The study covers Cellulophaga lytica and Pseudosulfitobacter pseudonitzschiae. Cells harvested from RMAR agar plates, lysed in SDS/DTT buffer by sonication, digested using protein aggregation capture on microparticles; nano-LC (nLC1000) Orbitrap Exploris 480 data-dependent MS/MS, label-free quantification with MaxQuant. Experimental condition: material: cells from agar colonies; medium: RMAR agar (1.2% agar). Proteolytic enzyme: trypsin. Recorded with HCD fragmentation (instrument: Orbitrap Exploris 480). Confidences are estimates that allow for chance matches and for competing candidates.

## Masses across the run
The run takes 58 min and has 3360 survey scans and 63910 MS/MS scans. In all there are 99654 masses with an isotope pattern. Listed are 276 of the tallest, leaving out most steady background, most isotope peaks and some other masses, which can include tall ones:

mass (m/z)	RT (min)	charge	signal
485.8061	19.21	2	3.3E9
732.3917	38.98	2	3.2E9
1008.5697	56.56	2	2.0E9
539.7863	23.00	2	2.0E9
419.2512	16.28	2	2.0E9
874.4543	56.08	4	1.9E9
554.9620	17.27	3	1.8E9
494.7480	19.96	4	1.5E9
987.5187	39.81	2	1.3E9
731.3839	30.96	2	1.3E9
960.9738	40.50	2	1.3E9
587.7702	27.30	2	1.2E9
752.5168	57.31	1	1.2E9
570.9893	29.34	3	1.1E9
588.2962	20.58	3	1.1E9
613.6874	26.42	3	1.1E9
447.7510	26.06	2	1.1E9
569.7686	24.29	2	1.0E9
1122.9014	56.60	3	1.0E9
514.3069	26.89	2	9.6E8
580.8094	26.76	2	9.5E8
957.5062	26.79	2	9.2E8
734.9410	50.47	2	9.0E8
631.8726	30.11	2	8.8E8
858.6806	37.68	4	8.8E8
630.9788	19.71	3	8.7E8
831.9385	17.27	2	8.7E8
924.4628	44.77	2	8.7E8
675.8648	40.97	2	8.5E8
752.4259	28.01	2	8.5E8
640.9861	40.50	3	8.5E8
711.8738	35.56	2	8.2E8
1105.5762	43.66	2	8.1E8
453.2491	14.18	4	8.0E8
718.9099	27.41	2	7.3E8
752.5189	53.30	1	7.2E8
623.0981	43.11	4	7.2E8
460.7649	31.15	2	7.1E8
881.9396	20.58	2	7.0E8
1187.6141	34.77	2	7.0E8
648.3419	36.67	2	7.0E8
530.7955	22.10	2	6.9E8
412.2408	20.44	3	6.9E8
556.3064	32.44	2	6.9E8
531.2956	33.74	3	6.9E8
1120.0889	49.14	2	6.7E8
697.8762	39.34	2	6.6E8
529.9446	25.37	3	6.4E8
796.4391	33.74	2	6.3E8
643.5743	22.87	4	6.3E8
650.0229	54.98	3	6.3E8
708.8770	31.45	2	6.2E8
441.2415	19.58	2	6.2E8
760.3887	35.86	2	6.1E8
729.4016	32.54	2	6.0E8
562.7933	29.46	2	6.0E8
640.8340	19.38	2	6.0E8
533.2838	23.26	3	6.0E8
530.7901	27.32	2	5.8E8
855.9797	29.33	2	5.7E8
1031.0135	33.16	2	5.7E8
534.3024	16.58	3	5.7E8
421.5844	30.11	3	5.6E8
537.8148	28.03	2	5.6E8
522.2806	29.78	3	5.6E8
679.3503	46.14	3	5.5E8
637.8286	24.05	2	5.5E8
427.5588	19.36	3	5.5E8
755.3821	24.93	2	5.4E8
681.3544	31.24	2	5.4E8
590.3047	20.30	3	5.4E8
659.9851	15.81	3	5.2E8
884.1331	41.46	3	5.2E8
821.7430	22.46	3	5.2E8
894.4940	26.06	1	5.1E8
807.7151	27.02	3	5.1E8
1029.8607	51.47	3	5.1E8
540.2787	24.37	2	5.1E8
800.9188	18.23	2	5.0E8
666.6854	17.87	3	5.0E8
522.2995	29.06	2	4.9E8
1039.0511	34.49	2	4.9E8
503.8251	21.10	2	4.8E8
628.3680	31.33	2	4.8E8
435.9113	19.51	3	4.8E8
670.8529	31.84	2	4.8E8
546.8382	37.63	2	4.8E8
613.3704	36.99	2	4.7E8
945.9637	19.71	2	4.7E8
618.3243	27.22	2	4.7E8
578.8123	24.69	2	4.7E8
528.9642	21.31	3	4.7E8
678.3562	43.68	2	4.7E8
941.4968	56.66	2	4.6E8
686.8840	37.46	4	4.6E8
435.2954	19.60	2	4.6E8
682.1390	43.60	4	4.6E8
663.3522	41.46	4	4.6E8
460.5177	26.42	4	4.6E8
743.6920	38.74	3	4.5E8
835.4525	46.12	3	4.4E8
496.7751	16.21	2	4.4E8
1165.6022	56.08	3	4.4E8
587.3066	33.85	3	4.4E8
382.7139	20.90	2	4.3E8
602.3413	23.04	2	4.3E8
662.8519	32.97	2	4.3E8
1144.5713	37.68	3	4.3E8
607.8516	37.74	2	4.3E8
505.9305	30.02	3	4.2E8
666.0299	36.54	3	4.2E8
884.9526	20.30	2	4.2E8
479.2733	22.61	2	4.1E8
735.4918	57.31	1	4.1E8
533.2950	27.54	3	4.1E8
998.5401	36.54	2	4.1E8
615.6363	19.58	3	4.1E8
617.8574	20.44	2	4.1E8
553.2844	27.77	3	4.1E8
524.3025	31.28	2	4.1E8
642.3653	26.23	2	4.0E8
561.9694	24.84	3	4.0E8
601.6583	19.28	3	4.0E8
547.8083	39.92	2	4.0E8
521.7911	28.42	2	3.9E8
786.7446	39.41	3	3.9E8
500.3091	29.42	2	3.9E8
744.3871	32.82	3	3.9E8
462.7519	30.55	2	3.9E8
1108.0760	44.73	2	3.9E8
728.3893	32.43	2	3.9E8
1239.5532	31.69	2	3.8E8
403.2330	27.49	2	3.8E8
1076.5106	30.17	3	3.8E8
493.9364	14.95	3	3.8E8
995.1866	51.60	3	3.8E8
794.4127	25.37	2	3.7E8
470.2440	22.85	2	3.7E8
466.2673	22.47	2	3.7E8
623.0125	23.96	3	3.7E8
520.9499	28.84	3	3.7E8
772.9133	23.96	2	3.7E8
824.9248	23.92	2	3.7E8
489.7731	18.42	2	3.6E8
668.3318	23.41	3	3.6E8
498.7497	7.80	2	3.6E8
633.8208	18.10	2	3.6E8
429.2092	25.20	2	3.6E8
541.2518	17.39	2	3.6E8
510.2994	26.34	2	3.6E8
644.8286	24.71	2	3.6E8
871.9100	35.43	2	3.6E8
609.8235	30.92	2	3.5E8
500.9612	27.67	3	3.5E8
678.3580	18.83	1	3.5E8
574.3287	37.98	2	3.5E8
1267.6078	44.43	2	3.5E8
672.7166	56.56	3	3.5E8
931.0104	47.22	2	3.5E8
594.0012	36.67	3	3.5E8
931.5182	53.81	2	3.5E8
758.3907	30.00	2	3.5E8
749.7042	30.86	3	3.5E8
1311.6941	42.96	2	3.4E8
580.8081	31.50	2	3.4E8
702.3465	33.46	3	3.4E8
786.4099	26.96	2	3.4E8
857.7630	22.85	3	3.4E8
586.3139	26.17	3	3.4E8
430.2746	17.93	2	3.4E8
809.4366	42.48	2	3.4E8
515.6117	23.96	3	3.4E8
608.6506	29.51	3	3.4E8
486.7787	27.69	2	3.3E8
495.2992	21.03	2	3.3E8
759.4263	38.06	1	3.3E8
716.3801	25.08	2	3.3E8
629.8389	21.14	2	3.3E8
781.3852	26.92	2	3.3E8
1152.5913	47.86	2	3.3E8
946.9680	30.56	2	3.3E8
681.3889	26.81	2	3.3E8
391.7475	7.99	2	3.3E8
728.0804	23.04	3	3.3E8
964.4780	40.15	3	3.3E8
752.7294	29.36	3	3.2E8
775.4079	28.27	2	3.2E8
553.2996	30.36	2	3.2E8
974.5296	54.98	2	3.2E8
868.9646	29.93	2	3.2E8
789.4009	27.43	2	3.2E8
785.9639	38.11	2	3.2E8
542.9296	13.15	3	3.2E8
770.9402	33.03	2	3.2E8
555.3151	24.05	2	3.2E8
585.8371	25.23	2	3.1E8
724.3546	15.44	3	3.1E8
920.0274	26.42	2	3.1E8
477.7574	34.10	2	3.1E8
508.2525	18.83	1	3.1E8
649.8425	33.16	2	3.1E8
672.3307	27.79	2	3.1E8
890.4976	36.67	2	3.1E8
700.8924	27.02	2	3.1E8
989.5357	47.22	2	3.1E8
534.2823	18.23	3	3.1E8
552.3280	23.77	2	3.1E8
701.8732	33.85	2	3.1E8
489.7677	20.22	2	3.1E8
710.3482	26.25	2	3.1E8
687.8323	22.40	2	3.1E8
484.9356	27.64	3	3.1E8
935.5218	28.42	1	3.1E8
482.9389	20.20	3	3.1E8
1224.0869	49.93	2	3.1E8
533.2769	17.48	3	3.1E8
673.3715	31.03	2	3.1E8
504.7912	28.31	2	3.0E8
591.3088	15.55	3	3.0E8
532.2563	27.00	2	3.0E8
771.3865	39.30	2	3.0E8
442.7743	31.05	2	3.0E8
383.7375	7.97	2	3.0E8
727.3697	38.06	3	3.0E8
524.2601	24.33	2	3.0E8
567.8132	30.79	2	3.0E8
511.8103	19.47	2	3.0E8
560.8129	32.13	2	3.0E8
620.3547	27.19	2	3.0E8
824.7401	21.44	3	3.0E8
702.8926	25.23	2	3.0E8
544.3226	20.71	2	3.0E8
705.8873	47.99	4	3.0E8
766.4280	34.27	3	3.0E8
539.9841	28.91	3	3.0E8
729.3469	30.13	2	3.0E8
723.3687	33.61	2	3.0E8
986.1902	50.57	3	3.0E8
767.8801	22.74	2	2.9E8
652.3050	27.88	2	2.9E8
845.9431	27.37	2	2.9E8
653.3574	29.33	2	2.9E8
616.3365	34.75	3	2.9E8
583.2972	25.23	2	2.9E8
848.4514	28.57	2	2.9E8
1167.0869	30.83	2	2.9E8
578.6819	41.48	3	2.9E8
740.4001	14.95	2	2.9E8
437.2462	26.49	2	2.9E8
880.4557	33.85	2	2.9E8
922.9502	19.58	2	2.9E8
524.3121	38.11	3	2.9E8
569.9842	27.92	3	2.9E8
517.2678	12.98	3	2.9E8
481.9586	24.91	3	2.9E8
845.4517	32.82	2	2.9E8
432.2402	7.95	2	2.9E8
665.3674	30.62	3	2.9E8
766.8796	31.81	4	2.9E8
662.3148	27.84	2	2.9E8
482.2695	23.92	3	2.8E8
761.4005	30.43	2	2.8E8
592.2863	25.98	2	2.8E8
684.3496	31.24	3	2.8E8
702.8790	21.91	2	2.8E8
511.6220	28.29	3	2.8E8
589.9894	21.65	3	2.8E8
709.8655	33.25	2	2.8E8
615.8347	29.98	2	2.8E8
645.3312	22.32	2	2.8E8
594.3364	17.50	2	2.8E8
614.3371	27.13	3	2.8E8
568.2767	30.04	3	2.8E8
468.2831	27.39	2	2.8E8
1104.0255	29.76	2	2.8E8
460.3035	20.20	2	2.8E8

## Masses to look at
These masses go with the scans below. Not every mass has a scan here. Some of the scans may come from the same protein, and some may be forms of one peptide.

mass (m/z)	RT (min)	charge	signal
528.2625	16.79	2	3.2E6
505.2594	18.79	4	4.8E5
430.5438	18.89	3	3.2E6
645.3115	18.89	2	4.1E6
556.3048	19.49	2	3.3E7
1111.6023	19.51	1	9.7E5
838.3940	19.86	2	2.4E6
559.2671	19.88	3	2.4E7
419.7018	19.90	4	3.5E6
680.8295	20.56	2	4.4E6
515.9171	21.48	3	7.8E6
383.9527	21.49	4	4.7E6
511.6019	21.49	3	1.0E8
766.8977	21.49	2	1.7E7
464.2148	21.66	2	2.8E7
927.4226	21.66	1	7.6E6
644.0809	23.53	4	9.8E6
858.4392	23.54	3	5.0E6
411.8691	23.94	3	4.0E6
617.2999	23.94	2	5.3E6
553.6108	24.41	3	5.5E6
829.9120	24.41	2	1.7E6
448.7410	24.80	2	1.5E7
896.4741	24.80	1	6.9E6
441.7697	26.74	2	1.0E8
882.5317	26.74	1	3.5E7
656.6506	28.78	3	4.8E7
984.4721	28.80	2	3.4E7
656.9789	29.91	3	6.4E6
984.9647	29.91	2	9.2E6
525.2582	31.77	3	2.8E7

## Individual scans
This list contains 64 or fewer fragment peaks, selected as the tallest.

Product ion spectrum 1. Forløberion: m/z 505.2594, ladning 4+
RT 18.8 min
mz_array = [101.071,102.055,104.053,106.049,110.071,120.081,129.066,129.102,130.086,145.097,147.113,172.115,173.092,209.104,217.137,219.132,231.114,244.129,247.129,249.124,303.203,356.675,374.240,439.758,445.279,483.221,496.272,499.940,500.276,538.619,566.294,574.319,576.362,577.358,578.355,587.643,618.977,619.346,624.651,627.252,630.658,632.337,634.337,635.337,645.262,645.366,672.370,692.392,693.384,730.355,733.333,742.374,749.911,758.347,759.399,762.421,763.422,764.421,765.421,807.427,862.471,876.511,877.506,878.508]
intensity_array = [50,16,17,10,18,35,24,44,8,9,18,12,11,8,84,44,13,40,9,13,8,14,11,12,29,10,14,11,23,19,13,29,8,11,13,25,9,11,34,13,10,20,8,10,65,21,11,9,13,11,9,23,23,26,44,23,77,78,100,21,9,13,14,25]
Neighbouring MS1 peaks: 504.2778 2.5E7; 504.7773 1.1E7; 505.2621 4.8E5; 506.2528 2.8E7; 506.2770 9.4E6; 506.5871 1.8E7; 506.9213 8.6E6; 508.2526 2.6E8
Best match: GAEFDGGFKIQHVKDANGK (0.90)
Protein: Putative aminopeptidase (Celly_0601, F0RAP3)
Fragment ions:
ion	m/z
a2	101.071
immonium E	102.055
immonium H	110.071
immonium F	120.081
b2	129.066
y1-H2O	129.102
y1-NH3	130.086
y1	147.113
y14 3+	500.276
y15 3+	538.619
y16 3+	587.643
y17 3+	630.658
y6	632.337
y14 2+	749.911
y15 2+	807.427
Apparently also in the isolation window: HAYTDGLNAEAAGVK (3+, m/z 506.25): b2 209.104, y3 303.203, y4 374.240, y5 445.279, y6 574.319, b6 645.262, b7 758.347, y8 759.399

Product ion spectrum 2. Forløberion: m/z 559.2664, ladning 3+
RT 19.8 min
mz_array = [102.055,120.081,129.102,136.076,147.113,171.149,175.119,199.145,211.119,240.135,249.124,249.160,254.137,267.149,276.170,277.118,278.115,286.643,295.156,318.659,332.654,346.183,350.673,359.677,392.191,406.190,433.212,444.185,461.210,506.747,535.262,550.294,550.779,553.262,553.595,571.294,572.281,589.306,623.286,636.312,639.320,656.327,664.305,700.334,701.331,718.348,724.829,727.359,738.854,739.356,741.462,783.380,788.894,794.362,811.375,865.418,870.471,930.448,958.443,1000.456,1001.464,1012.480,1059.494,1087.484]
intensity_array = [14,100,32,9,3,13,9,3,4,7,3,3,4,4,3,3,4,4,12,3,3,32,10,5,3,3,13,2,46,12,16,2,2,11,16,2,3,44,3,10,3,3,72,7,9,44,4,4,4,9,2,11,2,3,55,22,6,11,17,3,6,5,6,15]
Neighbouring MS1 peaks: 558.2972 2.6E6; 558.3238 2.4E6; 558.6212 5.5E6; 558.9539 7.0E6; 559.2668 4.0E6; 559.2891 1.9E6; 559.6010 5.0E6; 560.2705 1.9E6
Best match: ARSGYEFFEKDGNR (0.99)
Protein: Putative aminopeptidase (Celly_0601, F0RAP3)
Fragment ions:
ion	m/z
immonium E	102.055
immonium F	120.081
immonium Y	136.076
y1	175.119
b2-NH3	211.119
int(EF-CO)	249.124
int(EF)	277.118
y5-NH3 2+	286.643
y5 2+	295.156
b6 2+	332.654
y3	346.183
y6-H2O 2+	350.673
y6 2+	359.677
b7 2+	406.190
y7 2+	433.212
y4-NH3	444.185
y4	461.210
y8 2+	506.747
b5	535.262
precursor-H2O 3+	553.262
precursor-NH3 3+	553.595
y5-H2O	571.294
y5-NH3	572.281
y5	589.306
a6	636.312
b6	664.305
y6-H2O	700.334
y6	718.348
y12 2+	724.829
a7	783.380
b7	811.375
y7	865.418
a8	930.448
b8	958.443
y8	1012.480
a9	1059.494
b9	1087.484

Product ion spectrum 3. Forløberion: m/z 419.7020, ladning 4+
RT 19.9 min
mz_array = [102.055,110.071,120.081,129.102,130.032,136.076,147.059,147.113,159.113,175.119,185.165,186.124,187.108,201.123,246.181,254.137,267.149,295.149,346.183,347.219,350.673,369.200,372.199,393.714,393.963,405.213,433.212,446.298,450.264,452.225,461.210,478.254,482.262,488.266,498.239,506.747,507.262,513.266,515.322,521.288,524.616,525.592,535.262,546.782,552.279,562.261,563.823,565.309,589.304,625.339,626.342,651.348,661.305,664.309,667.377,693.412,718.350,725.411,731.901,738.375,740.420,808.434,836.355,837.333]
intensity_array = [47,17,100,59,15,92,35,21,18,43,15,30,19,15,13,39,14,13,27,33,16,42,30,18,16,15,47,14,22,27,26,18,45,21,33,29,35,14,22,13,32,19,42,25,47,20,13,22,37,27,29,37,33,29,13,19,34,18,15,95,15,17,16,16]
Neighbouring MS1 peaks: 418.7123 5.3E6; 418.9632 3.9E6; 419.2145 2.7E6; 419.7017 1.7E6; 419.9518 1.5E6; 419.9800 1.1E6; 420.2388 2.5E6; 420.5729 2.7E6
The same neutral mass as scan 2, at another charge and at about the same time. Shared peaks include that scan's b6, y1, y3, y4, y5, y6, y7 2+ and y8 2+.
Best match: ARSGYEFFEKDGNR (0.99)
Protein: Putative aminopeptidase (Celly_0601, F0RAP3)
Fragment ions:
ion	m/z
immonium E	102.055
immonium F	120.081
immonium Y	136.076
y1	175.119
y3	346.183
y6-H2O 2+	350.673
b4	372.199
int(FEK)	405.213
y7 2+	433.212
y4	461.210
y8 2+	506.747
b5	535.262
int(FFEK)	552.279
y9-H2O 2+	562.261
y5	589.304
b6	664.309
y6	718.350

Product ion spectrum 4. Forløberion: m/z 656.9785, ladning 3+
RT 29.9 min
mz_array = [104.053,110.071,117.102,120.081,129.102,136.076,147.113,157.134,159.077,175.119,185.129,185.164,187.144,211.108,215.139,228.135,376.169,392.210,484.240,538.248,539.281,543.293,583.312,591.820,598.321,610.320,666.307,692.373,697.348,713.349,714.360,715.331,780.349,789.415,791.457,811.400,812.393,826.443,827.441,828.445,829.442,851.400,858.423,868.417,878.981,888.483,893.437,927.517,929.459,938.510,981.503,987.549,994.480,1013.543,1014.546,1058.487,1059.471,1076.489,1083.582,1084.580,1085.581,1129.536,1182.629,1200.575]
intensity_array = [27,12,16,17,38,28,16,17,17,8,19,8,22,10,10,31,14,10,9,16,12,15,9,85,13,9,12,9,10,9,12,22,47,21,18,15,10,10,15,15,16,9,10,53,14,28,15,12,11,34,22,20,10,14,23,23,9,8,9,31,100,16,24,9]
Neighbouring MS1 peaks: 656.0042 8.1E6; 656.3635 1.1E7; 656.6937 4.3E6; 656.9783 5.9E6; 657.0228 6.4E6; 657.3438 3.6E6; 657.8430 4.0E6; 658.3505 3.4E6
Best match: DAN[+0.9840]GKDLPYTINQTMMR (0.90)
Protein: Putative aminopeptidase (Celly_0601, F0RAP3)
Fragment ions:
ion	m/z
immonium M	104.053
immonium Y	136.076
a2	159.077
y1	175.119
y4	538.248
y5	666.307
b7	715.331
y6	780.349
y7	893.437
y8	994.480
b10-H2O	1058.487
b10-NH3	1059.471
b10	1076.489

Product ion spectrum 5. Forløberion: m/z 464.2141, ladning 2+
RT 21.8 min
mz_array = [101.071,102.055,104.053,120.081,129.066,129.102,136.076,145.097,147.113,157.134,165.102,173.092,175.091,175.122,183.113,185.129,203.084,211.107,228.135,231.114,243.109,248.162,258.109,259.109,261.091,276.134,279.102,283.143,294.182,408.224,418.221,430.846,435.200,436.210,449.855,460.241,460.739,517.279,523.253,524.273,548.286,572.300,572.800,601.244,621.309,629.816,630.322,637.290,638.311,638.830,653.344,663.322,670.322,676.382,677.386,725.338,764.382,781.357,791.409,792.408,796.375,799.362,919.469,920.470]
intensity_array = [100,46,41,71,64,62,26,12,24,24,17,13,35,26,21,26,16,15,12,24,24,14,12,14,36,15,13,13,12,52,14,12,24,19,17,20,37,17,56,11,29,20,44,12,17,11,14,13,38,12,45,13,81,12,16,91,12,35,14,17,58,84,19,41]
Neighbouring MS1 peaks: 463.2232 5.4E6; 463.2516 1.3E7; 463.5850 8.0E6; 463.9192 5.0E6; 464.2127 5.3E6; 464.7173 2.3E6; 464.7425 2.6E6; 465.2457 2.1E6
Best match: GAEFDGGFK (0.99)
Protein: Putative aminopeptidase (Celly_0601, F0RAP3)
Fragment ions:
ion	m/z
a2	101.071
immonium E	102.055
immonium F	120.081
b2	129.066
y1-H2O	129.102
y1	147.113
b3	258.109
y2	294.182
y4	408.224
y5	523.253
y6	670.322
y7-H2O	781.357
y7	799.362
Apparently also in the isolation window: LNQLGADKLMER (3+, m/z 463.25): b2 228.135, y3 435.200, y4 548.286, y5 676.382, y6 791.409, y8 919.469

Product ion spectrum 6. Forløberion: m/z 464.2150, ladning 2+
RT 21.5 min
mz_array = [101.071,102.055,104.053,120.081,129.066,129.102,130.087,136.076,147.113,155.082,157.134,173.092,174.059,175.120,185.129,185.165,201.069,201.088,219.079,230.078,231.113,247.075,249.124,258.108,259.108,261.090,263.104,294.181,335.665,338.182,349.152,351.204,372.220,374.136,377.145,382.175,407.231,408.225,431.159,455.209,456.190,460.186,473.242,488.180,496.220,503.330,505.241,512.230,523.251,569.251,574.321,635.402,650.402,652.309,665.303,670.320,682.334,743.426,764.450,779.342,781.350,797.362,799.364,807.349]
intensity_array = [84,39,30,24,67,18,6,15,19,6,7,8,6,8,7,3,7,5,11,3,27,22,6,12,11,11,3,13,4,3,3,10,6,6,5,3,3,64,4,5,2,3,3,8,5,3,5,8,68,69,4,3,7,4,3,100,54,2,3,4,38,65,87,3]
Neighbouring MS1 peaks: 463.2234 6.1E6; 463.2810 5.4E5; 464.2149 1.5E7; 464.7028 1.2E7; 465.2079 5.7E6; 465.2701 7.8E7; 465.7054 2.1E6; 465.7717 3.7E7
Same precursor as scan 5 and at about the same time. Recurring here: that scan's b2, b3, y1, y2, y4, y5, y6 and y7.
Best match: GAEFDGGFK (0.99)
Protein: Putative aminopeptidase (Celly_0601, F0RAP3)
Fragment ions:
ion	m/z
a2	101.071
immonium E	102.055
immonium F	120.081
b2	129.066
y1-H2O	129.102
y1-NH3	130.087
y1	147.113
int(AE-CO)	173.092
int(AE)	201.088
int(DGG)	230.078
b3	258.108
int(FD)	263.104
y2	294.181
y6 2+	335.665
y3	351.204
int(FDGG)	377.145
y4	408.225
precursor-H2O 2+	455.209
y5-H2O	505.241
y5	523.251
y6-H2O	652.309
y6	670.320
y7-H2O	781.350
y7	799.364

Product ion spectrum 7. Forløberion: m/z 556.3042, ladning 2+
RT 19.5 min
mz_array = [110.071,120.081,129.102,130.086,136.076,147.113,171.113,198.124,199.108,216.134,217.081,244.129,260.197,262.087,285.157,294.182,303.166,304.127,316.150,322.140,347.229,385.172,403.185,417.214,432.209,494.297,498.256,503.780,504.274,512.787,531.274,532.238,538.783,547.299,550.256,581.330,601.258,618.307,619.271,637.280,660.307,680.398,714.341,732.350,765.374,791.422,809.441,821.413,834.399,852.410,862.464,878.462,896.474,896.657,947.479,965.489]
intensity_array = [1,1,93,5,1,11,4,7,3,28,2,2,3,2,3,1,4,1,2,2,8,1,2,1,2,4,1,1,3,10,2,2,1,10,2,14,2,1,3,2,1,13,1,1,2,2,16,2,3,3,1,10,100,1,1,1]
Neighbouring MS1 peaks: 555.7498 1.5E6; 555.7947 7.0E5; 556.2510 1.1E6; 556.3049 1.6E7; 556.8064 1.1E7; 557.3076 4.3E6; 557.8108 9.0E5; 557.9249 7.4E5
Best match: SKSEVSFSIK (0.99)
Protein: Putative aminopeptidase (Celly_0601, F0RAP3)
Fragment ions:
ion	m/z
immonium F	120.081
y1-H2O	129.102
y1-NH3	130.086
y1	147.113
b2-H2O	198.124
b2-NH3	199.108
b2	216.134
int(SE)	217.081
y2	260.197
b3-H2O	285.157
b3	303.166
int(SFS-H2O)	304.127
int(SEV)	316.150
int(SFS)	322.140
y3	347.229
int(SEVS)	403.185
b4	432.209
y4	494.297
y9-H2O 2+	503.780
y9-NH3 2+	504.274
y9 2+	512.787
b5	531.274
precursor-H2O 2+	547.299
y5	581.330
b6	618.307
y6	680.398
b7	765.374
y7-H2O	791.422
y7	809.441
b8-H2O	834.399
b8	852.410
y8-H2O	878.462
y8	896.474
b9-H2O	947.479
b9	965.489

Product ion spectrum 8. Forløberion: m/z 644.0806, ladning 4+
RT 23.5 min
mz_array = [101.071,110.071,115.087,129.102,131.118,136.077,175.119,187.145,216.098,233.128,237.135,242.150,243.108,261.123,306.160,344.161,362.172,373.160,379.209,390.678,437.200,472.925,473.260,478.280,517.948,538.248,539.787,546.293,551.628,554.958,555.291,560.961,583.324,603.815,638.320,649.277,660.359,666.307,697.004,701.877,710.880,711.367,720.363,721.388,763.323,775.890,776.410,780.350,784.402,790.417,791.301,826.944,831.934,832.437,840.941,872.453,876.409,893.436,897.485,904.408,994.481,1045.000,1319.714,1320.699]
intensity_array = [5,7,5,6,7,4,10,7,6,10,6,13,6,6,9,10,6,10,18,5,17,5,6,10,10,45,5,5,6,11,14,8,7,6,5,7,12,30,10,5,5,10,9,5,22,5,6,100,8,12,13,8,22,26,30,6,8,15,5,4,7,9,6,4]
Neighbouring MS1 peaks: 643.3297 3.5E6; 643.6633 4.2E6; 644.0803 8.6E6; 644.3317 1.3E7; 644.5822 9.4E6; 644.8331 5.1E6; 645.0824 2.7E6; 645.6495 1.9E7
Against scan 4, this peptide measures about 604.38 Da heavier. The peaks in common include scan 4's y1, y4, y5, y6, y7 and y8. Shifted by that mass: that scan's b7 to 1319.714 (b12 here).
Best match: IQHVKDANGKDLPYTINQTMMR (0.99)
Protein: Putative aminopeptidase (Celly_0601, F0RAP3)
Fragment ions:
ion	m/z
immonium Q	101.071
immonium H	110.071
immonium Y	136.077
y1	175.119
int(PY-CO)	233.128
int(HV)	237.135
b2	242.150
int(NQ)	243.108
int(PY)	261.123
y2	306.160
int(PYT-H2O)	344.161
int(PYT)	362.172
b3	379.209
y6 2+	390.678
y3	437.200
b13 3+	472.925
b13 3+ iso1	473.260
b4	478.280
y4	538.248
b15 3+	560.961
b11 2+	603.815
y5-NH3	649.277
b12 2+	660.359
y5	666.307
y6-NH3	763.323
y6	780.350
b14 2+	790.417
b15-H2O 2+	831.934
b15-H2O 2+ iso1	832.437
b15 2+	840.941
y7-NH3	876.409
y7	893.436
b16 2+	897.485
y8	994.481
b12	1319.714

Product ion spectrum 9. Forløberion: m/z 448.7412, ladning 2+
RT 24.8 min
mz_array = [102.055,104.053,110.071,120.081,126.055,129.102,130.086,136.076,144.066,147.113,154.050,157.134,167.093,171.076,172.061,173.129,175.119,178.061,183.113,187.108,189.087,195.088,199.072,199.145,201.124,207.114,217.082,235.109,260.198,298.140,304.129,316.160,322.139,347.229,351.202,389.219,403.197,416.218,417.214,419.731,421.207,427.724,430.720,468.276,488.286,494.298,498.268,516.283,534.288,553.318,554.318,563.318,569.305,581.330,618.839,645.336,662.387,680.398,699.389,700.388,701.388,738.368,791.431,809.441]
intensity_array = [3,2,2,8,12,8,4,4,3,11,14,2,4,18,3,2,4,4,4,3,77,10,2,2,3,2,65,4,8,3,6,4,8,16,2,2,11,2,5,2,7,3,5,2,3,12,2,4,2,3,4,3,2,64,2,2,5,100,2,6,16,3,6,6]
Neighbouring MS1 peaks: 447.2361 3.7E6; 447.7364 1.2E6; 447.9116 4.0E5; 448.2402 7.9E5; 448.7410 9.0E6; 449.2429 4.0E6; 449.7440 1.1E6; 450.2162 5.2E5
Compared with scan 7, the neutral mass is about 215.13 Da lighter. Recurring here: scan 7's y1, y2, y3, y4, y5, y6 and y7. Shifted by that mass: that scan's b4 to 217.082 (b2 here).
Best match: SEVSFSIK (0.99)
Protein: Putative aminopeptidase (Celly_0601, F0RAP3)
Fragment ions:
ion	m/z
immonium E	102.055
immonium F	120.081
y1-H2O	129.102
y1-NH3	130.086
y1	147.113
int(SI-CO)	173.129
int(SI-H2O)	183.113
int(VS)	187.108
a2	189.087
b2-H2O	199.072
int(SI)	201.124
int(SF-CO)	207.114
b2	217.082
int(SF)	235.109
y2	260.198
b3-H2O	298.140
int(SFS-H2O)	304.129
int(SFS)	322.139
y3	347.229
int(VSFS)	421.207
y4	494.298
y5-H2O	563.318
y5	581.330
y6-H2O	662.387
y6	680.398
y7-H2O	791.431
y7	809.441

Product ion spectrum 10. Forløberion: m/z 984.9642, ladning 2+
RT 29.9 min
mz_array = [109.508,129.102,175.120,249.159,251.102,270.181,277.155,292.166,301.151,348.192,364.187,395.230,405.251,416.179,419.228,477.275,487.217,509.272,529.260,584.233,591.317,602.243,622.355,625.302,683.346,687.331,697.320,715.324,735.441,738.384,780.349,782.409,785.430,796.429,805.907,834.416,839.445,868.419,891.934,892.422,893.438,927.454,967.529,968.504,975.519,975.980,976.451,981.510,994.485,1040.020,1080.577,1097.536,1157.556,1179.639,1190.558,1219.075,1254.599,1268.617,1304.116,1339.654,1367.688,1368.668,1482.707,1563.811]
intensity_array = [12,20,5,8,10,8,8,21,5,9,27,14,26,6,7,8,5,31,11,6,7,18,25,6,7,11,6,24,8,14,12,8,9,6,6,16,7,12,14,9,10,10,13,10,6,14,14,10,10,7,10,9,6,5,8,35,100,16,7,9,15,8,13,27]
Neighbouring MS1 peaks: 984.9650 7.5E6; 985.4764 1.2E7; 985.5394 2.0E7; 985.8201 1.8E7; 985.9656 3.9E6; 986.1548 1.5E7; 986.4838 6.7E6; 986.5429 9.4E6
Same neutral mass as scan 4, in a different charge state and at about the same time. Recurring here: scan 4's b7, y1, y6, y7 and y8.
Best match: DAN[+0.9840]GKDLPYTINQTMMR (0.99)
Protein: Putative aminopeptidase (Celly_0601, F0RAP3)
Fragment ions:
ion	m/z
y1	175.120
int(N[+0.9840]GK)	301.151
int(N[+0.9840]GKD)	416.179
b5	487.217
b6-H2O	584.233
b6	602.243
a7	687.331
b7-H2O	697.320
b7	715.324
y6	780.349
y13 2+	805.907
y14 2+	834.416
y15 2+	891.934
y7	893.438
y16 2+	927.454
precursor-NH3 2+	976.451
y8	994.485
y9	1157.556
y10	1254.599
y11	1367.688
y12	1482.707

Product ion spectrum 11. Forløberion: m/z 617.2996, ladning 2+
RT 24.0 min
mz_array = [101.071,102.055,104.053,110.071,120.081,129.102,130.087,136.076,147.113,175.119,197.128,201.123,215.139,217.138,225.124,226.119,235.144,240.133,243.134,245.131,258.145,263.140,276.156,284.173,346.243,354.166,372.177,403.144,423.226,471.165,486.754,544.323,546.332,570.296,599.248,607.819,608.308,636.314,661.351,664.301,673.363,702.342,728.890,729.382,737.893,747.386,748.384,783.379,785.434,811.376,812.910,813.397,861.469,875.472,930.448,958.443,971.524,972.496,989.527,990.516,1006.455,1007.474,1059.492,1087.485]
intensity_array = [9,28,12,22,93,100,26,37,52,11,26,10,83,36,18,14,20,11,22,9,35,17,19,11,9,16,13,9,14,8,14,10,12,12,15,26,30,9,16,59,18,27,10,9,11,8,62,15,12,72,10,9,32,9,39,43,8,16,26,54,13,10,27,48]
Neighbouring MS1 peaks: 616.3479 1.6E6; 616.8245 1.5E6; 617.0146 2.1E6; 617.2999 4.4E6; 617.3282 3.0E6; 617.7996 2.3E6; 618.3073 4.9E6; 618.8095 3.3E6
Against scan 2, this peptide measures about 442.19 Da lighter. Shared peaks include scan 2's b6, b7, b8 and b9. Shifted by that mass: scan 2's y5 to 147.113 (y1 here), y6 to 276.156 (y2 here), y7 to 423.226 (y3 here), y8 to 570.296 (y4 here).
Best match: ARSGYEFFEK (0.99)
Protein: Putative aminopeptidase (Celly_0601, F0RAP3)
Fragment ions:
ion	m/z
immonium E	102.055
immonium F	120.081
y1-H2O	129.102
y1-NH3	130.087
immonium Y	136.076
y1	147.113
y2-H2O	258.145
y2	276.156
y3	423.226
y4	570.296
a6	636.314
b6	664.301
a7	783.379
b7	811.376
a8	930.448
b8	958.443
y8	1006.455
a9	1059.492
b9	1087.485

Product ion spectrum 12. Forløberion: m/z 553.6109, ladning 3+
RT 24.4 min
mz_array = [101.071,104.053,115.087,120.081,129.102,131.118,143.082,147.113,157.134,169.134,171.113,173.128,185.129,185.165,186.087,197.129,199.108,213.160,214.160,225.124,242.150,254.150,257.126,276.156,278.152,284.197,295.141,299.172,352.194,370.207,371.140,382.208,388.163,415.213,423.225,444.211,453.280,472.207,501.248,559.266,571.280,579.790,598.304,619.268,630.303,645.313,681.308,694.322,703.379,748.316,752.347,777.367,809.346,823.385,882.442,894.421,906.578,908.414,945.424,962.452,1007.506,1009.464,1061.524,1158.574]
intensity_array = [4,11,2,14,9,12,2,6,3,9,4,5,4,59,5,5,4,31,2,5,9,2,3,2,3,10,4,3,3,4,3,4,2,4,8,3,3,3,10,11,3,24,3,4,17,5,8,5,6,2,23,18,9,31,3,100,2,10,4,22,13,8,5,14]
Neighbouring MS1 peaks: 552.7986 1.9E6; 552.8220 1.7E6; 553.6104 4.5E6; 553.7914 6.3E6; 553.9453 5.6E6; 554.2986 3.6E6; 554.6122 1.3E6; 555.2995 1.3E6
Best match: LQGAMPVGQFAGSHMK (0.99)
Protein: Putative aminopeptidase (Celly_0601, F0RAP3)
Fragment ions:
ion	m/z
immonium Q	101.071
immonium M	104.053
immonium F	120.081
y1-H2O	129.102
y1	147.113
b2-NH3	225.124
b2	242.150
int(PVG)	254.150
int(QGA)	257.126
y2	278.152
b3	299.172
b4-H2O	352.194
b4	370.207
int(PVGQ)	382.208
int(QGAM)	388.163
y3	415.213
y8-H2O 2+	444.211
b5	501.248
y5	559.266
y11-NH3 2+	571.280
y11 2+	579.790
b6	598.304
y6	630.303
y12 2+	645.313
y7	777.367
b9	882.442
y9-NH3	945.424
y9	962.452
y10	1061.524
y11	1158.574

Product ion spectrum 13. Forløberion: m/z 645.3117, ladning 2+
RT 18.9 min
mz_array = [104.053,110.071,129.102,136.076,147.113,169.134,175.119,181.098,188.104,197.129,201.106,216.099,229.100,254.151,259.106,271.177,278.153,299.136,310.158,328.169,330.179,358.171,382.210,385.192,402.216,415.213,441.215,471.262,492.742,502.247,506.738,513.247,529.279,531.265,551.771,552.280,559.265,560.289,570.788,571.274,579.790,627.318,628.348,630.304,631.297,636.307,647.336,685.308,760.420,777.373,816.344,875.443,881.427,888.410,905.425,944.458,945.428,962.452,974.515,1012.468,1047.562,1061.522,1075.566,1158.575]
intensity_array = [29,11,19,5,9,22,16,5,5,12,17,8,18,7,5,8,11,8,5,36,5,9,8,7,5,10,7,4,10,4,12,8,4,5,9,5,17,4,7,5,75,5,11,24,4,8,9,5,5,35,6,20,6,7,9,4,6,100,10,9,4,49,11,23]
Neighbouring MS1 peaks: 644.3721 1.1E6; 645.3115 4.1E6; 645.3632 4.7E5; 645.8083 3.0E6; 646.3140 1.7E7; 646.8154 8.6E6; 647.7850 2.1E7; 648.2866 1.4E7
Against scan 12, this peptide measures about 369.20 Da lighter. The peaks in common include scan 12's y3, y5, y6, y7, y9, y10, y11 and y11 2+. Shifted by that mass: scan 12's b6 to 229.100 (b2 here), b9 to 513.247 (b5 here).
Best match: MPVGQFAGSHMK (0.99)
Protein: Putative aminopeptidase (Celly_0601, F0RAP3)
Fragment ions:
ion	m/z
immonium M	104.053
immonium H	110.071
y1-H2O	129.102
y1	147.113
int(PV-CO)	169.134
int(PV)	197.129
a2	201.106
int(AGS)	216.099
b2	229.100
int(PVG)	254.151
y2	278.153
b3-H2O	310.158
b3	328.169
int(PVGQ)	382.210
b4	385.192
y3	415.213
y4	502.247
b10 2+	506.738
b5	513.247
int(PVGQF)	529.279
y10 2+	531.265
y5	559.265
y11-H2O 2+	570.788
y11-NH3 2+	571.274
y11 2+	579.790
y6	630.304
precursor-H2O 2+	636.307
y7	777.373
y8-NH3	888.410
y8	905.425
y9-NH3	945.428
y9	962.452
b10	1012.468
y10	1061.522
y11	1158.575

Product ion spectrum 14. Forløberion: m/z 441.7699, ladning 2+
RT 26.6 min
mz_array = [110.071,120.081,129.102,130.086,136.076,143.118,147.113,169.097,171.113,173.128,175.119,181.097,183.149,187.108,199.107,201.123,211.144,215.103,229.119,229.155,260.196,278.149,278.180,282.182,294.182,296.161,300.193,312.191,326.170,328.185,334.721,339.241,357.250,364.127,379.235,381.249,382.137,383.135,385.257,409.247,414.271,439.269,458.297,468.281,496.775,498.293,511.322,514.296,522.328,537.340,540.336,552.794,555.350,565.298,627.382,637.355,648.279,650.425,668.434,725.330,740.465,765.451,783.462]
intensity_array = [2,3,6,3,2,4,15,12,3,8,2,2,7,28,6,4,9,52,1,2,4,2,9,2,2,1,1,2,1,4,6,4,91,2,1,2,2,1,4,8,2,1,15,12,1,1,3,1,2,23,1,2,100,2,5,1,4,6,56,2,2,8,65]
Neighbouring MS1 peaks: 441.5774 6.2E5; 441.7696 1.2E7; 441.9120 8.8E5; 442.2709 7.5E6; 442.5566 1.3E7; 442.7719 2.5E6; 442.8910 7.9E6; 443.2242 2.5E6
Best match: VDLPTPLK (0.99)
Protein: Putative aminopeptidase (Celly_0601, F0RAP3)
Fragment ions:
ion	m/z
y1-H2O	129.102
y1-NH3	130.086
y1	147.113
int(PT-CO)	171.113
int(PT-H2O)	181.097
int(LP-CO)	183.149
a2	187.108
int(PT)	199.107
int(DL-CO)	201.123
int(LP)	211.144
b2	215.103
int(DL)	229.119
y2	260.196
int(PTP-H2O)	278.149
y5 2+	278.180
int(LPT-H2O)	294.182
int(PTP)	296.161
a3	300.193
int(LPT)	312.191
int(DLP)	326.170
b3	328.185
y6 2+	334.721
y3-H2O	339.241
y3	357.250
int(LPTP)	409.247
y4	458.297
y5-H2O	537.340
y5	555.350
y6-H2O	650.425
y6	668.434
y7-H2O	765.451
y7	783.462

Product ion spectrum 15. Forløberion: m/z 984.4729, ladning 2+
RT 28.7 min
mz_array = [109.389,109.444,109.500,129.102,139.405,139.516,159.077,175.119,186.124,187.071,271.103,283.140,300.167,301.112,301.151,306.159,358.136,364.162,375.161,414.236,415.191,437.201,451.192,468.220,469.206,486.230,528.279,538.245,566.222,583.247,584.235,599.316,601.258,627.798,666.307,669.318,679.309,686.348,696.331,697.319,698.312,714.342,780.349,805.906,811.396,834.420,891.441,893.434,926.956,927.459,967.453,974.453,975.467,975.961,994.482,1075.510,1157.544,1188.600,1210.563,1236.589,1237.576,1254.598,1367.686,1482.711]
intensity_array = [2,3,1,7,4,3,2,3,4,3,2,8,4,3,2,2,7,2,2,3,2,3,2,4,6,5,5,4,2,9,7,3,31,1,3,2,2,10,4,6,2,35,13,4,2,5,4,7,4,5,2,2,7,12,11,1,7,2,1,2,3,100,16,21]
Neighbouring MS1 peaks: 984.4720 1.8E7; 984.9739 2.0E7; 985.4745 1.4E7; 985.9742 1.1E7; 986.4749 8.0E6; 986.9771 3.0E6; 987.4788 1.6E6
Relative to scan 4, this peptide measures about 0.98 Da lighter. The peaks in common include that scan's y1, y4, y5, y6, y7 and y8. Moved by the same mass: scan 4's b7 to 714.342, b10 to 1075.510.
Best match: DANGKDLPYTINQTMMR (0.99)
Protein: Putative aminopeptidase (Celly_0601, F0RAP3)
Fragment ions:
ion	m/z
a2	159.077
y1	175.119
int(GK)	186.124
b2	187.071
int(NGK)	300.167
b3	301.112
int(GKD)	301.151
y2	306.159
b4	358.136
int(GKDL)	414.236
int(NGKD)	415.191
y3	437.201
b5-H2O	468.220
b5-NH3	469.206
b5	486.230
y4	538.245
b6-H2O	583.247
b6-NH3	584.235
b6	601.258
y10 2+	627.798
y5	666.307
a7	686.348
b7-H2O	696.331
b7-NH3	697.319
b7	714.342
y6	780.349
y13 2+	805.906
b8	811.396
y14 2+	834.420
y15 2+	891.441
y7	893.434
y16 2+	926.956
y16 2+ iso1	927.459
b9	974.453
precursor-H2O 2+	975.467
precursor-NH3 2+	975.961
y8	994.482
b10	1075.510
y9	1157.544
b11	1188.600
y10-H2O	1236.589
y10-NH3	1237.576
y10	1254.598
y11	1367.686
y12	1482.711

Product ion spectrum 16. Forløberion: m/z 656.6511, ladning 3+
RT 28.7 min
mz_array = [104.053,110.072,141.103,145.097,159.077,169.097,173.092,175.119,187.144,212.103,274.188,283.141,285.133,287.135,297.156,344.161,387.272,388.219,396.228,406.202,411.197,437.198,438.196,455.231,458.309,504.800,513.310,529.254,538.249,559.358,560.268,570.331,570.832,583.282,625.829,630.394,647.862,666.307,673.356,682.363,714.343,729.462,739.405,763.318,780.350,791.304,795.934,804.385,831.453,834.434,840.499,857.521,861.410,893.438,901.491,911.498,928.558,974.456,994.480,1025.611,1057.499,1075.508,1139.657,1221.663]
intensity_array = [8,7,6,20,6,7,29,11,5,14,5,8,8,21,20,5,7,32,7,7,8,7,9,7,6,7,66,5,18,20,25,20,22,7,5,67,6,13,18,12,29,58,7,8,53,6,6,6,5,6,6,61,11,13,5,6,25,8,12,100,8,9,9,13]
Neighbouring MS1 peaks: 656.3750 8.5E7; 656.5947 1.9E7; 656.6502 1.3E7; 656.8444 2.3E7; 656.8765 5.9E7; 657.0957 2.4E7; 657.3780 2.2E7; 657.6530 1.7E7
Same neutral mass as scan 15, at another charge and at about the same time. Shared peaks include that scan's b10, y1, y3, y4, y5, y6, y7 and y8.
Best match: DANGKDLPYTINQTMMR (0.99)
Protein: Putative aminopeptidase (Celly_0601, F0RAP3)
Fragment ions:
ion	m/z
immonium M	104.053
a2	159.077
y1	175.119
b8 2+	406.202
y3	437.198
b10-H2O 2+	529.254
y4	538.249
y5	666.307
b7	714.343
y6-NH3	763.318
y6	780.350
y7	893.438
b9	974.456
y8	994.480
b10-H2O	1057.499
b10	1075.508
Apparently also in the isolation window: TANPAQVATAIVR (2+, m/z 656.37): b2 173.092, y2 274.188, b3 287.135, y3 387.272, y4 458.309, y5 559.358, b6 583.282, y6 630.394, y7 729.462, y8 857.521, y9 928.558, y10 1025.611, y11 1139.657

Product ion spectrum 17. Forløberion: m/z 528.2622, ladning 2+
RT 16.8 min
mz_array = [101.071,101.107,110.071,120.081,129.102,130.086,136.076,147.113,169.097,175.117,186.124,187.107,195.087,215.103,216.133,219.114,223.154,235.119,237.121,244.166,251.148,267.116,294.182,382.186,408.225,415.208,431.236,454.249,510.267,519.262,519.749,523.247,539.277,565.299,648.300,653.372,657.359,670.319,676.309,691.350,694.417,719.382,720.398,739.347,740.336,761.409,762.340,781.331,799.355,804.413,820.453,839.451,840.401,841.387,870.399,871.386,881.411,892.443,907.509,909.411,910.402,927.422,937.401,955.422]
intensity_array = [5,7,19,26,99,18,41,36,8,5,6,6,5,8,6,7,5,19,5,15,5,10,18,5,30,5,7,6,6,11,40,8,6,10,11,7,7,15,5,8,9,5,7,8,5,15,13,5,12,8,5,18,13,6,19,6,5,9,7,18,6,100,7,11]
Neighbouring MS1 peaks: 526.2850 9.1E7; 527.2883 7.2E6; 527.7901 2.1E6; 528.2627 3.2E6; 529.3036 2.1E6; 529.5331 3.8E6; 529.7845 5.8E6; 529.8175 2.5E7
Against scan 6, this peptide measures about 128.09 Da heavier. Shared peaks include scan 6's y1, y2, y4, y5, y6 and y7.
Best match: KGAEFDGGFK (0.99)
Protein: Putative aminopeptidase (Celly_0601, F0RAP3)
Fragment ions:
ion	m/z
a1	101.107
immonium F	120.081
y1-H2O	129.102
y1-NH3	130.086
y1	147.113
b2-NH3	169.097
b2	186.124
y2	294.182
y4	408.225
precursor-H2O 2+	519.262
precursor-NH3 2+	519.749
y5	523.247
b6	648.300
y6	670.319
b8	762.340
y7	799.355
y8	870.399
a9	881.411
b9	909.411
y9-NH3	910.402
y9	927.422

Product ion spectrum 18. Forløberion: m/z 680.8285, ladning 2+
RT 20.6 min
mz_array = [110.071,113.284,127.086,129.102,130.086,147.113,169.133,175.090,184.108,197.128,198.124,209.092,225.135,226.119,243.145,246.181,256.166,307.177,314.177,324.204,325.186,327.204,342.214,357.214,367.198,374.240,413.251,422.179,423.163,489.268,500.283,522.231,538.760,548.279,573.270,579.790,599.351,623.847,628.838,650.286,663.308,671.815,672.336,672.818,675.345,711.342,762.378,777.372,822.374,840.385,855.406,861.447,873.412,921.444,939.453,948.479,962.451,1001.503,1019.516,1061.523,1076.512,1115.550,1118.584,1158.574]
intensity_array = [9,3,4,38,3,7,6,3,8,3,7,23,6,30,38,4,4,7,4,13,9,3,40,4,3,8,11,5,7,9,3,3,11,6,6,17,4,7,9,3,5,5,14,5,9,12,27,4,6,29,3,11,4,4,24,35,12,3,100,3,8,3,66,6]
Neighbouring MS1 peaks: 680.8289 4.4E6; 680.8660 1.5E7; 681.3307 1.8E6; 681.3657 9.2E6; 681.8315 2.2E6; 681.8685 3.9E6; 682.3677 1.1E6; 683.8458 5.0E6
Against scan 13, the neutral mass is about 71.03 Da heavier. The peaks in common include scan 13's y1, y7, y9, y10, y11 and y11 2+.
Best match: AMPVGQFAGSHMK (0.70)
Protein: Putative aminopeptidase (Celly_0601, F0RAP3), if the peptide is right
Fragment ions:
ion	m/z
immonium H	110.071
y1-H2O	129.102
y1-NH3	130.086
y1	147.113
a2	175.090
y11 2+	579.790
y7	777.372
y9	962.451
y10	1061.523
y11	1158.574

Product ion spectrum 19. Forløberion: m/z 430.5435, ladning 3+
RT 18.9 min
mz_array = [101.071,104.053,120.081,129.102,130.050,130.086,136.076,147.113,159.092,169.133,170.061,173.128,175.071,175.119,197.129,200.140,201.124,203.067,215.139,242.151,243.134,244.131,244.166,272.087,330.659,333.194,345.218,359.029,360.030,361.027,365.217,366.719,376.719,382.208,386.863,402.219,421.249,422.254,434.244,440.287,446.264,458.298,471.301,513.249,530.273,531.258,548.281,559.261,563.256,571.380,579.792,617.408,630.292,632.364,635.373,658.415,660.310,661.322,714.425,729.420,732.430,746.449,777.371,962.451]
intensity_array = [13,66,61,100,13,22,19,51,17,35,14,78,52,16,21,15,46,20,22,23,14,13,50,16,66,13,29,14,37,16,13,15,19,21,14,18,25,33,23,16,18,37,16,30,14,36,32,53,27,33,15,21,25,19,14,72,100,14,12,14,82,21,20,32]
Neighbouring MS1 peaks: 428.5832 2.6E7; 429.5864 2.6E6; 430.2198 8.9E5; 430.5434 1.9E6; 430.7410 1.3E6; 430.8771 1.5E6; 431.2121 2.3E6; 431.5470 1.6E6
Same neutral mass as scan 13, in a different charge state and at about the same time. The peaks in common include scan 13's b5, y1, y5, y6, y7, y9, y10 2+ and y11 2+.
Best match: MPVGQFAGSHMK (0.99)
Protein: Putative aminopeptidase (Celly_0601, F0RAP3)
Fragment ions:
ion	m/z
immonium Q	101.071
immonium M	104.053
immonium F	120.081
y1-H2O	129.102
y1-NH3	130.086
y1	147.113
int(PVGQ)	382.208
y11 3+	386.863
b5	513.249
y10 2+	531.258
y5	559.261
b11-H2O 2+	563.256
y11 2+	579.792
y6	630.292
b6	660.310
y7	777.371
y9	962.451

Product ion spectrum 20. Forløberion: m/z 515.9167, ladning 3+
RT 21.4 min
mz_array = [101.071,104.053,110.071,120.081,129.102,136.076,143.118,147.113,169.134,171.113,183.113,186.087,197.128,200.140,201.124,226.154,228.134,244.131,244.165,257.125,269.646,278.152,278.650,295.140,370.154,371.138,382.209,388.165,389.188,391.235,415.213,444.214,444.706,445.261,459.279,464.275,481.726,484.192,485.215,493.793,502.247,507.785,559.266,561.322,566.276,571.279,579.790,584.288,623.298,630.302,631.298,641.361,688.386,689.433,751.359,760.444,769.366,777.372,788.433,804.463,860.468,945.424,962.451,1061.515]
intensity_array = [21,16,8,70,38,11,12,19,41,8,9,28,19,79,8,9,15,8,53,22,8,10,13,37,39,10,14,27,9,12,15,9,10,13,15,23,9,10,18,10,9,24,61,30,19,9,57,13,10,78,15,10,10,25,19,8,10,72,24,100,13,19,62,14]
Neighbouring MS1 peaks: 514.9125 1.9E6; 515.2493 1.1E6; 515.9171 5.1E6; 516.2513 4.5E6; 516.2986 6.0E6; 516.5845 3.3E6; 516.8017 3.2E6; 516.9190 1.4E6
Relative to scan 12, this peptide measures about 113.08 Da lighter. Shared peaks include that scan's y2, y3, y5, y6, y7, y9, y10 and y11 2+. Shifted by that mass: scan 12's b3 to 186.087 (b2 here), b4 to 257.125 (b3 here), b5 to 388.165 (b4 here), b6 to 485.215 (b5 here), b9 to 769.366 (b8 here).
Best match: QGAMPVGQFAGSHMK (0.99)
Protein: Putative aminopeptidase (Celly_0601, F0RAP3)
Fragment ions:
ion	m/z
a1	101.071
immonium M	104.053
immonium H	110.071
immonium F	120.081
y1-H2O	129.102
y1	147.113
int(PV-CO)	169.134
b2	186.087
int(PV)	197.128
b3	257.125
y2	278.152
b4-H2O	370.154
b4-NH3	371.138
int(PVGQ)	382.209
b4	388.165
y7 2+	389.188
y3	415.213
y8-H2O 2+	444.214
y8-NH3 2+	444.706
y9 2+	481.726
b5	485.215
y4	502.247
y5	559.266
b6-H2O	566.276
y11-NH3 2+	571.279
y11 2+	579.790
b6	584.288
b7-H2O	623.298
y6	630.302
b8-H2O	751.359
b8	769.366
y7	777.372
y9-NH3	945.424
y9	962.451
y10	1061.515

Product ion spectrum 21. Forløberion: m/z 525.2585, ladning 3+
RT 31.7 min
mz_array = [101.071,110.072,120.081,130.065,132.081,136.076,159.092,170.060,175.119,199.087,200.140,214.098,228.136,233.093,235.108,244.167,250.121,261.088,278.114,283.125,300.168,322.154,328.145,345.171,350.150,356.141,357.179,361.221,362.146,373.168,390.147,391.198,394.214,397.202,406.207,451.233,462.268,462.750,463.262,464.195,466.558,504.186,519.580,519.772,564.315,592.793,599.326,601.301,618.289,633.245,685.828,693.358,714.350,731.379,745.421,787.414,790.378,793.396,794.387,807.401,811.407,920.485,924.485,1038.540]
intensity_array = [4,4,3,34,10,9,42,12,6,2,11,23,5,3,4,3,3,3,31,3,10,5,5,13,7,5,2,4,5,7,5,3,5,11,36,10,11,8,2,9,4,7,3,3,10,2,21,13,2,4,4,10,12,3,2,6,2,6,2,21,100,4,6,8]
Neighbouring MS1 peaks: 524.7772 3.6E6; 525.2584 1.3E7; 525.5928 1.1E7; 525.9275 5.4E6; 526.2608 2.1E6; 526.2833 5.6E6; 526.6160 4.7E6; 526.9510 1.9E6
Best match: WWYNIPDHTVSR (0.99)
Protein: Putative aminopeptidase (Celly_0601, F0RAP3)
Fragment ions:
ion	m/z
immonium H	110.072
immonium Y	136.076
immonium W	159.092
y1	175.119
int(NI-CO)	200.140
int(NI)	228.136
int(YN-CO)	250.121
int(YN)	278.114
y5 2+	300.168
int(WY-CO)	322.154
a2	345.171
int(WY)	350.150
y3	361.221
b2	373.168
int(YNI)	391.198
y7-H2O 2+	397.202
y7 2+	406.207
y4	462.268
y8 2+	462.750
int(WYN)	464.195
precursor-NH3 3+	519.580
y9 2+	519.772
y10-NH3 2+	592.793
y5	599.326
y10 2+	601.301
b4-NH3	633.245
y11-NH3 2+	685.828
y6	714.350
y7-H2O	793.396
y7-NH3	794.387
y7	811.407
y8	924.485
y9	1038.540
Apparently also in the isolation window: GALNEIFER (2+, m/z 524.78): y3 451.233, y4 564.315, y5 693.358, y6 807.401, y7 920.485

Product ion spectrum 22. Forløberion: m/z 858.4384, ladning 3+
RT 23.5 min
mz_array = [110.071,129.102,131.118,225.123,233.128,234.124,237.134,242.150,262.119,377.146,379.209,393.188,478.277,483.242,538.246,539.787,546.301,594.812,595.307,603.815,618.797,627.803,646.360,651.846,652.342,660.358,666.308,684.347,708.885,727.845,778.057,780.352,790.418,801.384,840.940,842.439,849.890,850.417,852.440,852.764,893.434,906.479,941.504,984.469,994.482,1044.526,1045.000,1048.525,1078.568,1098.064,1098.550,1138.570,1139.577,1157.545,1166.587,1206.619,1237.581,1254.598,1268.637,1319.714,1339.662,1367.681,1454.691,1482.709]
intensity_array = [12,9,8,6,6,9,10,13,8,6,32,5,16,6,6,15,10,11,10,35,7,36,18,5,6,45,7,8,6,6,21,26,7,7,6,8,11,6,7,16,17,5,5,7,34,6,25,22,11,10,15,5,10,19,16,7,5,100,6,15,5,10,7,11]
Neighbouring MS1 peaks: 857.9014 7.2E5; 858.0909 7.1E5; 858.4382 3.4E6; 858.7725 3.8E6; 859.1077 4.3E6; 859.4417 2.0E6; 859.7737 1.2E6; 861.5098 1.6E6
Same neutral mass as scan 8, in a different charge state and at about the same time. Recurring here: that scan's b12 2+, b14 2+, b15 2+, y4, y5, y6, y7 and y8.
Best match: IQHVKDANGKDLPYTINQTMMR (0.99)
Protein: Putative aminopeptidase (Celly_0601, F0RAP3)
Fragment ions:
ion	m/z
immonium H	110.071
b2-NH3	225.123
int(HV)	237.134
b2	242.150
b3	379.209
b4	478.277
y4	538.246
b10 2+	546.301
b11-H2O 2+	594.812
b11-NH3 2+	595.307
b11 2+	603.815
y10-H2O 2+	618.797
y10 2+	627.803
b12-NH3 2+	651.846
b12-NH3 2+ iso1	652.342
b12 2+	660.358
y5	666.308
y11 2+	684.347
b13 2+	708.885
y20 3+	778.057
y6	780.352
b14 2+	790.418
b15 2+	840.940
precursor-H2O 3+	852.440
precursor-NH3 3+	852.764
y7	893.434
b8	906.479
y17 2+	984.469
y8	994.482
y18 2+	1048.525
y9	1157.545
y20 2+	1166.587
b11	1206.619
y10-NH3	1237.581
y10	1254.598
b12	1319.714
y11	1367.681
y12	1482.709

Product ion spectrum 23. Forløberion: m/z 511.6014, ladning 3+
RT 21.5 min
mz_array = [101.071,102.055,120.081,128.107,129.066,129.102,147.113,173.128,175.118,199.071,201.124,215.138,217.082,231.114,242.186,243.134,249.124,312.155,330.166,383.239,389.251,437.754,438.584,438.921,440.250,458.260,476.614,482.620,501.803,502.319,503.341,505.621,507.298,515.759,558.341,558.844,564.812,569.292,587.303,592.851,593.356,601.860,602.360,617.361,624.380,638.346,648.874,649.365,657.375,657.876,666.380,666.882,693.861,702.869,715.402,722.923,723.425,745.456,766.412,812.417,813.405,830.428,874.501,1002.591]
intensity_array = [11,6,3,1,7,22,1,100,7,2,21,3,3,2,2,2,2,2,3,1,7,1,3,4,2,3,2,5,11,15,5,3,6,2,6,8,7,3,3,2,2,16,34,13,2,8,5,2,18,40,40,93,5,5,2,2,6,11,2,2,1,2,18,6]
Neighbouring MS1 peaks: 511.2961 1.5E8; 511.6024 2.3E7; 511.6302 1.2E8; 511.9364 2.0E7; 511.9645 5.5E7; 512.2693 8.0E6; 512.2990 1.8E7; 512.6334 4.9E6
Relative to scan 1, the neutral mass is about 485.23 Da lighter. Shared peaks include that scan's b2 and y1. Moved by the same mass, divided by the ion's charge: that scan's y14 2+ to 507.298 (y9 2+ here), y15 2+ to 564.812 (y10 2+ here).
Best match: GAEFDGGFKIQHVK (0.90)
Protein: Putative aminopeptidase (Celly_0601, F0RAP3)
Fragment ions:
ion	m/z
a2	101.071
immonium E	102.055
immonium F	120.081
b2	129.066
y1-H2O	129.102
y1	147.113
y3	383.239
y9 2+	507.298
y10 2+	564.812
y5	624.380
y11 2+	638.346
y12-H2O 2+	693.861
y12 2+	702.869
Apparently also in the isolation window: SLESLKEKDLTIR (3+, m/z 511.30): y1 175.118, b2 201.124, b3 330.166, y3 389.251, y5 617.361, y6 745.456, y7 874.501, y8 1002.591

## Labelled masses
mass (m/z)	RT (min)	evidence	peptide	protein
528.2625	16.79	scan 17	KGAEFDGGFK	Putative aminopeptidase (F0RAP3)
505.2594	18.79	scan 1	GAEFDGGFKIQHVKDANGK	Putative aminopeptidase (F0RAP3)
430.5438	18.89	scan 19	MPVGQFAGSHMK	Putative aminopeptidase (F0RAP3)
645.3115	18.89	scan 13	MPVGQFAGSHMK	Putative aminopeptidase (F0RAP3)
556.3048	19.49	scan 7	SKSEVSFSIK	Putative aminopeptidase (F0RAP3)
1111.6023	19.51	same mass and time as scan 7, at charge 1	SKSEVSFSIK	Putative aminopeptidase (F0RAP3)
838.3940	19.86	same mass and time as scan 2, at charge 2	ARSGYEFFEKDGNR	Putative aminopeptidase (F0RAP3)
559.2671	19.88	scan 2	ARSGYEFFEKDGNR	Putative aminopeptidase (F0RAP3)
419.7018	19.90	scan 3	ARSGYEFFEKDGNR	Putative aminopeptidase (F0RAP3)
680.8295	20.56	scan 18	AMPVGQFAGSHMK (uncertain)	Putative aminopeptidase (F0RAP3), if the peptide is right
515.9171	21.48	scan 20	QGAMPVGQFAGSHMK	Putative aminopeptidase (F0RAP3)
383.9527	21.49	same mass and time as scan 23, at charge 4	GAEFDGGFKIQHVK	Putative aminopeptidase (F0RAP3)
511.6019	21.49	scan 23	GAEFDGGFKIQHVK	Putative aminopeptidase (F0RAP3)
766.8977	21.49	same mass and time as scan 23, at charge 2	GAEFDGGFKIQHVK	Putative aminopeptidase (F0RAP3)
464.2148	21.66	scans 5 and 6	GAEFDGGFK	Putative aminopeptidase (F0RAP3)
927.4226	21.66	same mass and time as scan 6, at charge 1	GAEFDGGFK	Putative aminopeptidase (F0RAP3)
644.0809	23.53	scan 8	IQHVKDANGKDLPYTINQTMMR	Putative aminopeptidase (F0RAP3)
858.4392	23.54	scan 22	IQHVKDANGKDLPYTINQTMMR	Putative aminopeptidase (F0RAP3)
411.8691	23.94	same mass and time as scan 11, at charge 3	ARSGYEFFEK	Putative aminopeptidase (F0RAP3)
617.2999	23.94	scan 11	ARSGYEFFEK	Putative aminopeptidase (F0RAP3)
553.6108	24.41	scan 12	LQGAMPVGQFAGSHMK	Putative aminopeptidase (F0RAP3)
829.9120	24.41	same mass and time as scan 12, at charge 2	LQGAMPVGQFAGSHMK	Putative aminopeptidase (F0RAP3)
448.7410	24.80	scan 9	SEVSFSIK	Putative aminopeptidase (F0RAP3)
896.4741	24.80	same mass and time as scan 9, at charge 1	SEVSFSIK	Putative aminopeptidase (F0RAP3)
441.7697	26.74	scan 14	VDLPTPLK	Putative aminopeptidase (F0RAP3)
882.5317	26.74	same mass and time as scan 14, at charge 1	VDLPTPLK	Putative aminopeptidase (F0RAP3)
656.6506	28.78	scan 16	DANGKDLPYTINQTMMR	Putative aminopeptidase (F0RAP3)
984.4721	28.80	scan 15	DANGKDLPYTINQTMMR	Putative aminopeptidase (F0RAP3)
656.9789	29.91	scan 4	DAN[+0.9840]GKDLPYTINQTMMR	Putative aminopeptidase (F0RAP3)
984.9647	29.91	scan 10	DAN[+0.9840]GKDLPYTINQTMMR	Putative aminopeptidase (F0RAP3)
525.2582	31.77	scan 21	WWYNIPDHTVSR	Putative aminopeptidase (F0RAP3)

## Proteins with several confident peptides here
- Scans 1, 2, 3, 4, 5, 6, 7, 8, 9, 10, 11, 12, 13, 14, 15, 16, 17, 19, 20, 21, 22 and 23: 15 peptides of Putative aminopeptidase (Celly_0601, F0RAP3). These scans cover residues 124-214 of its 769 residues. Scan 18 may belong here too.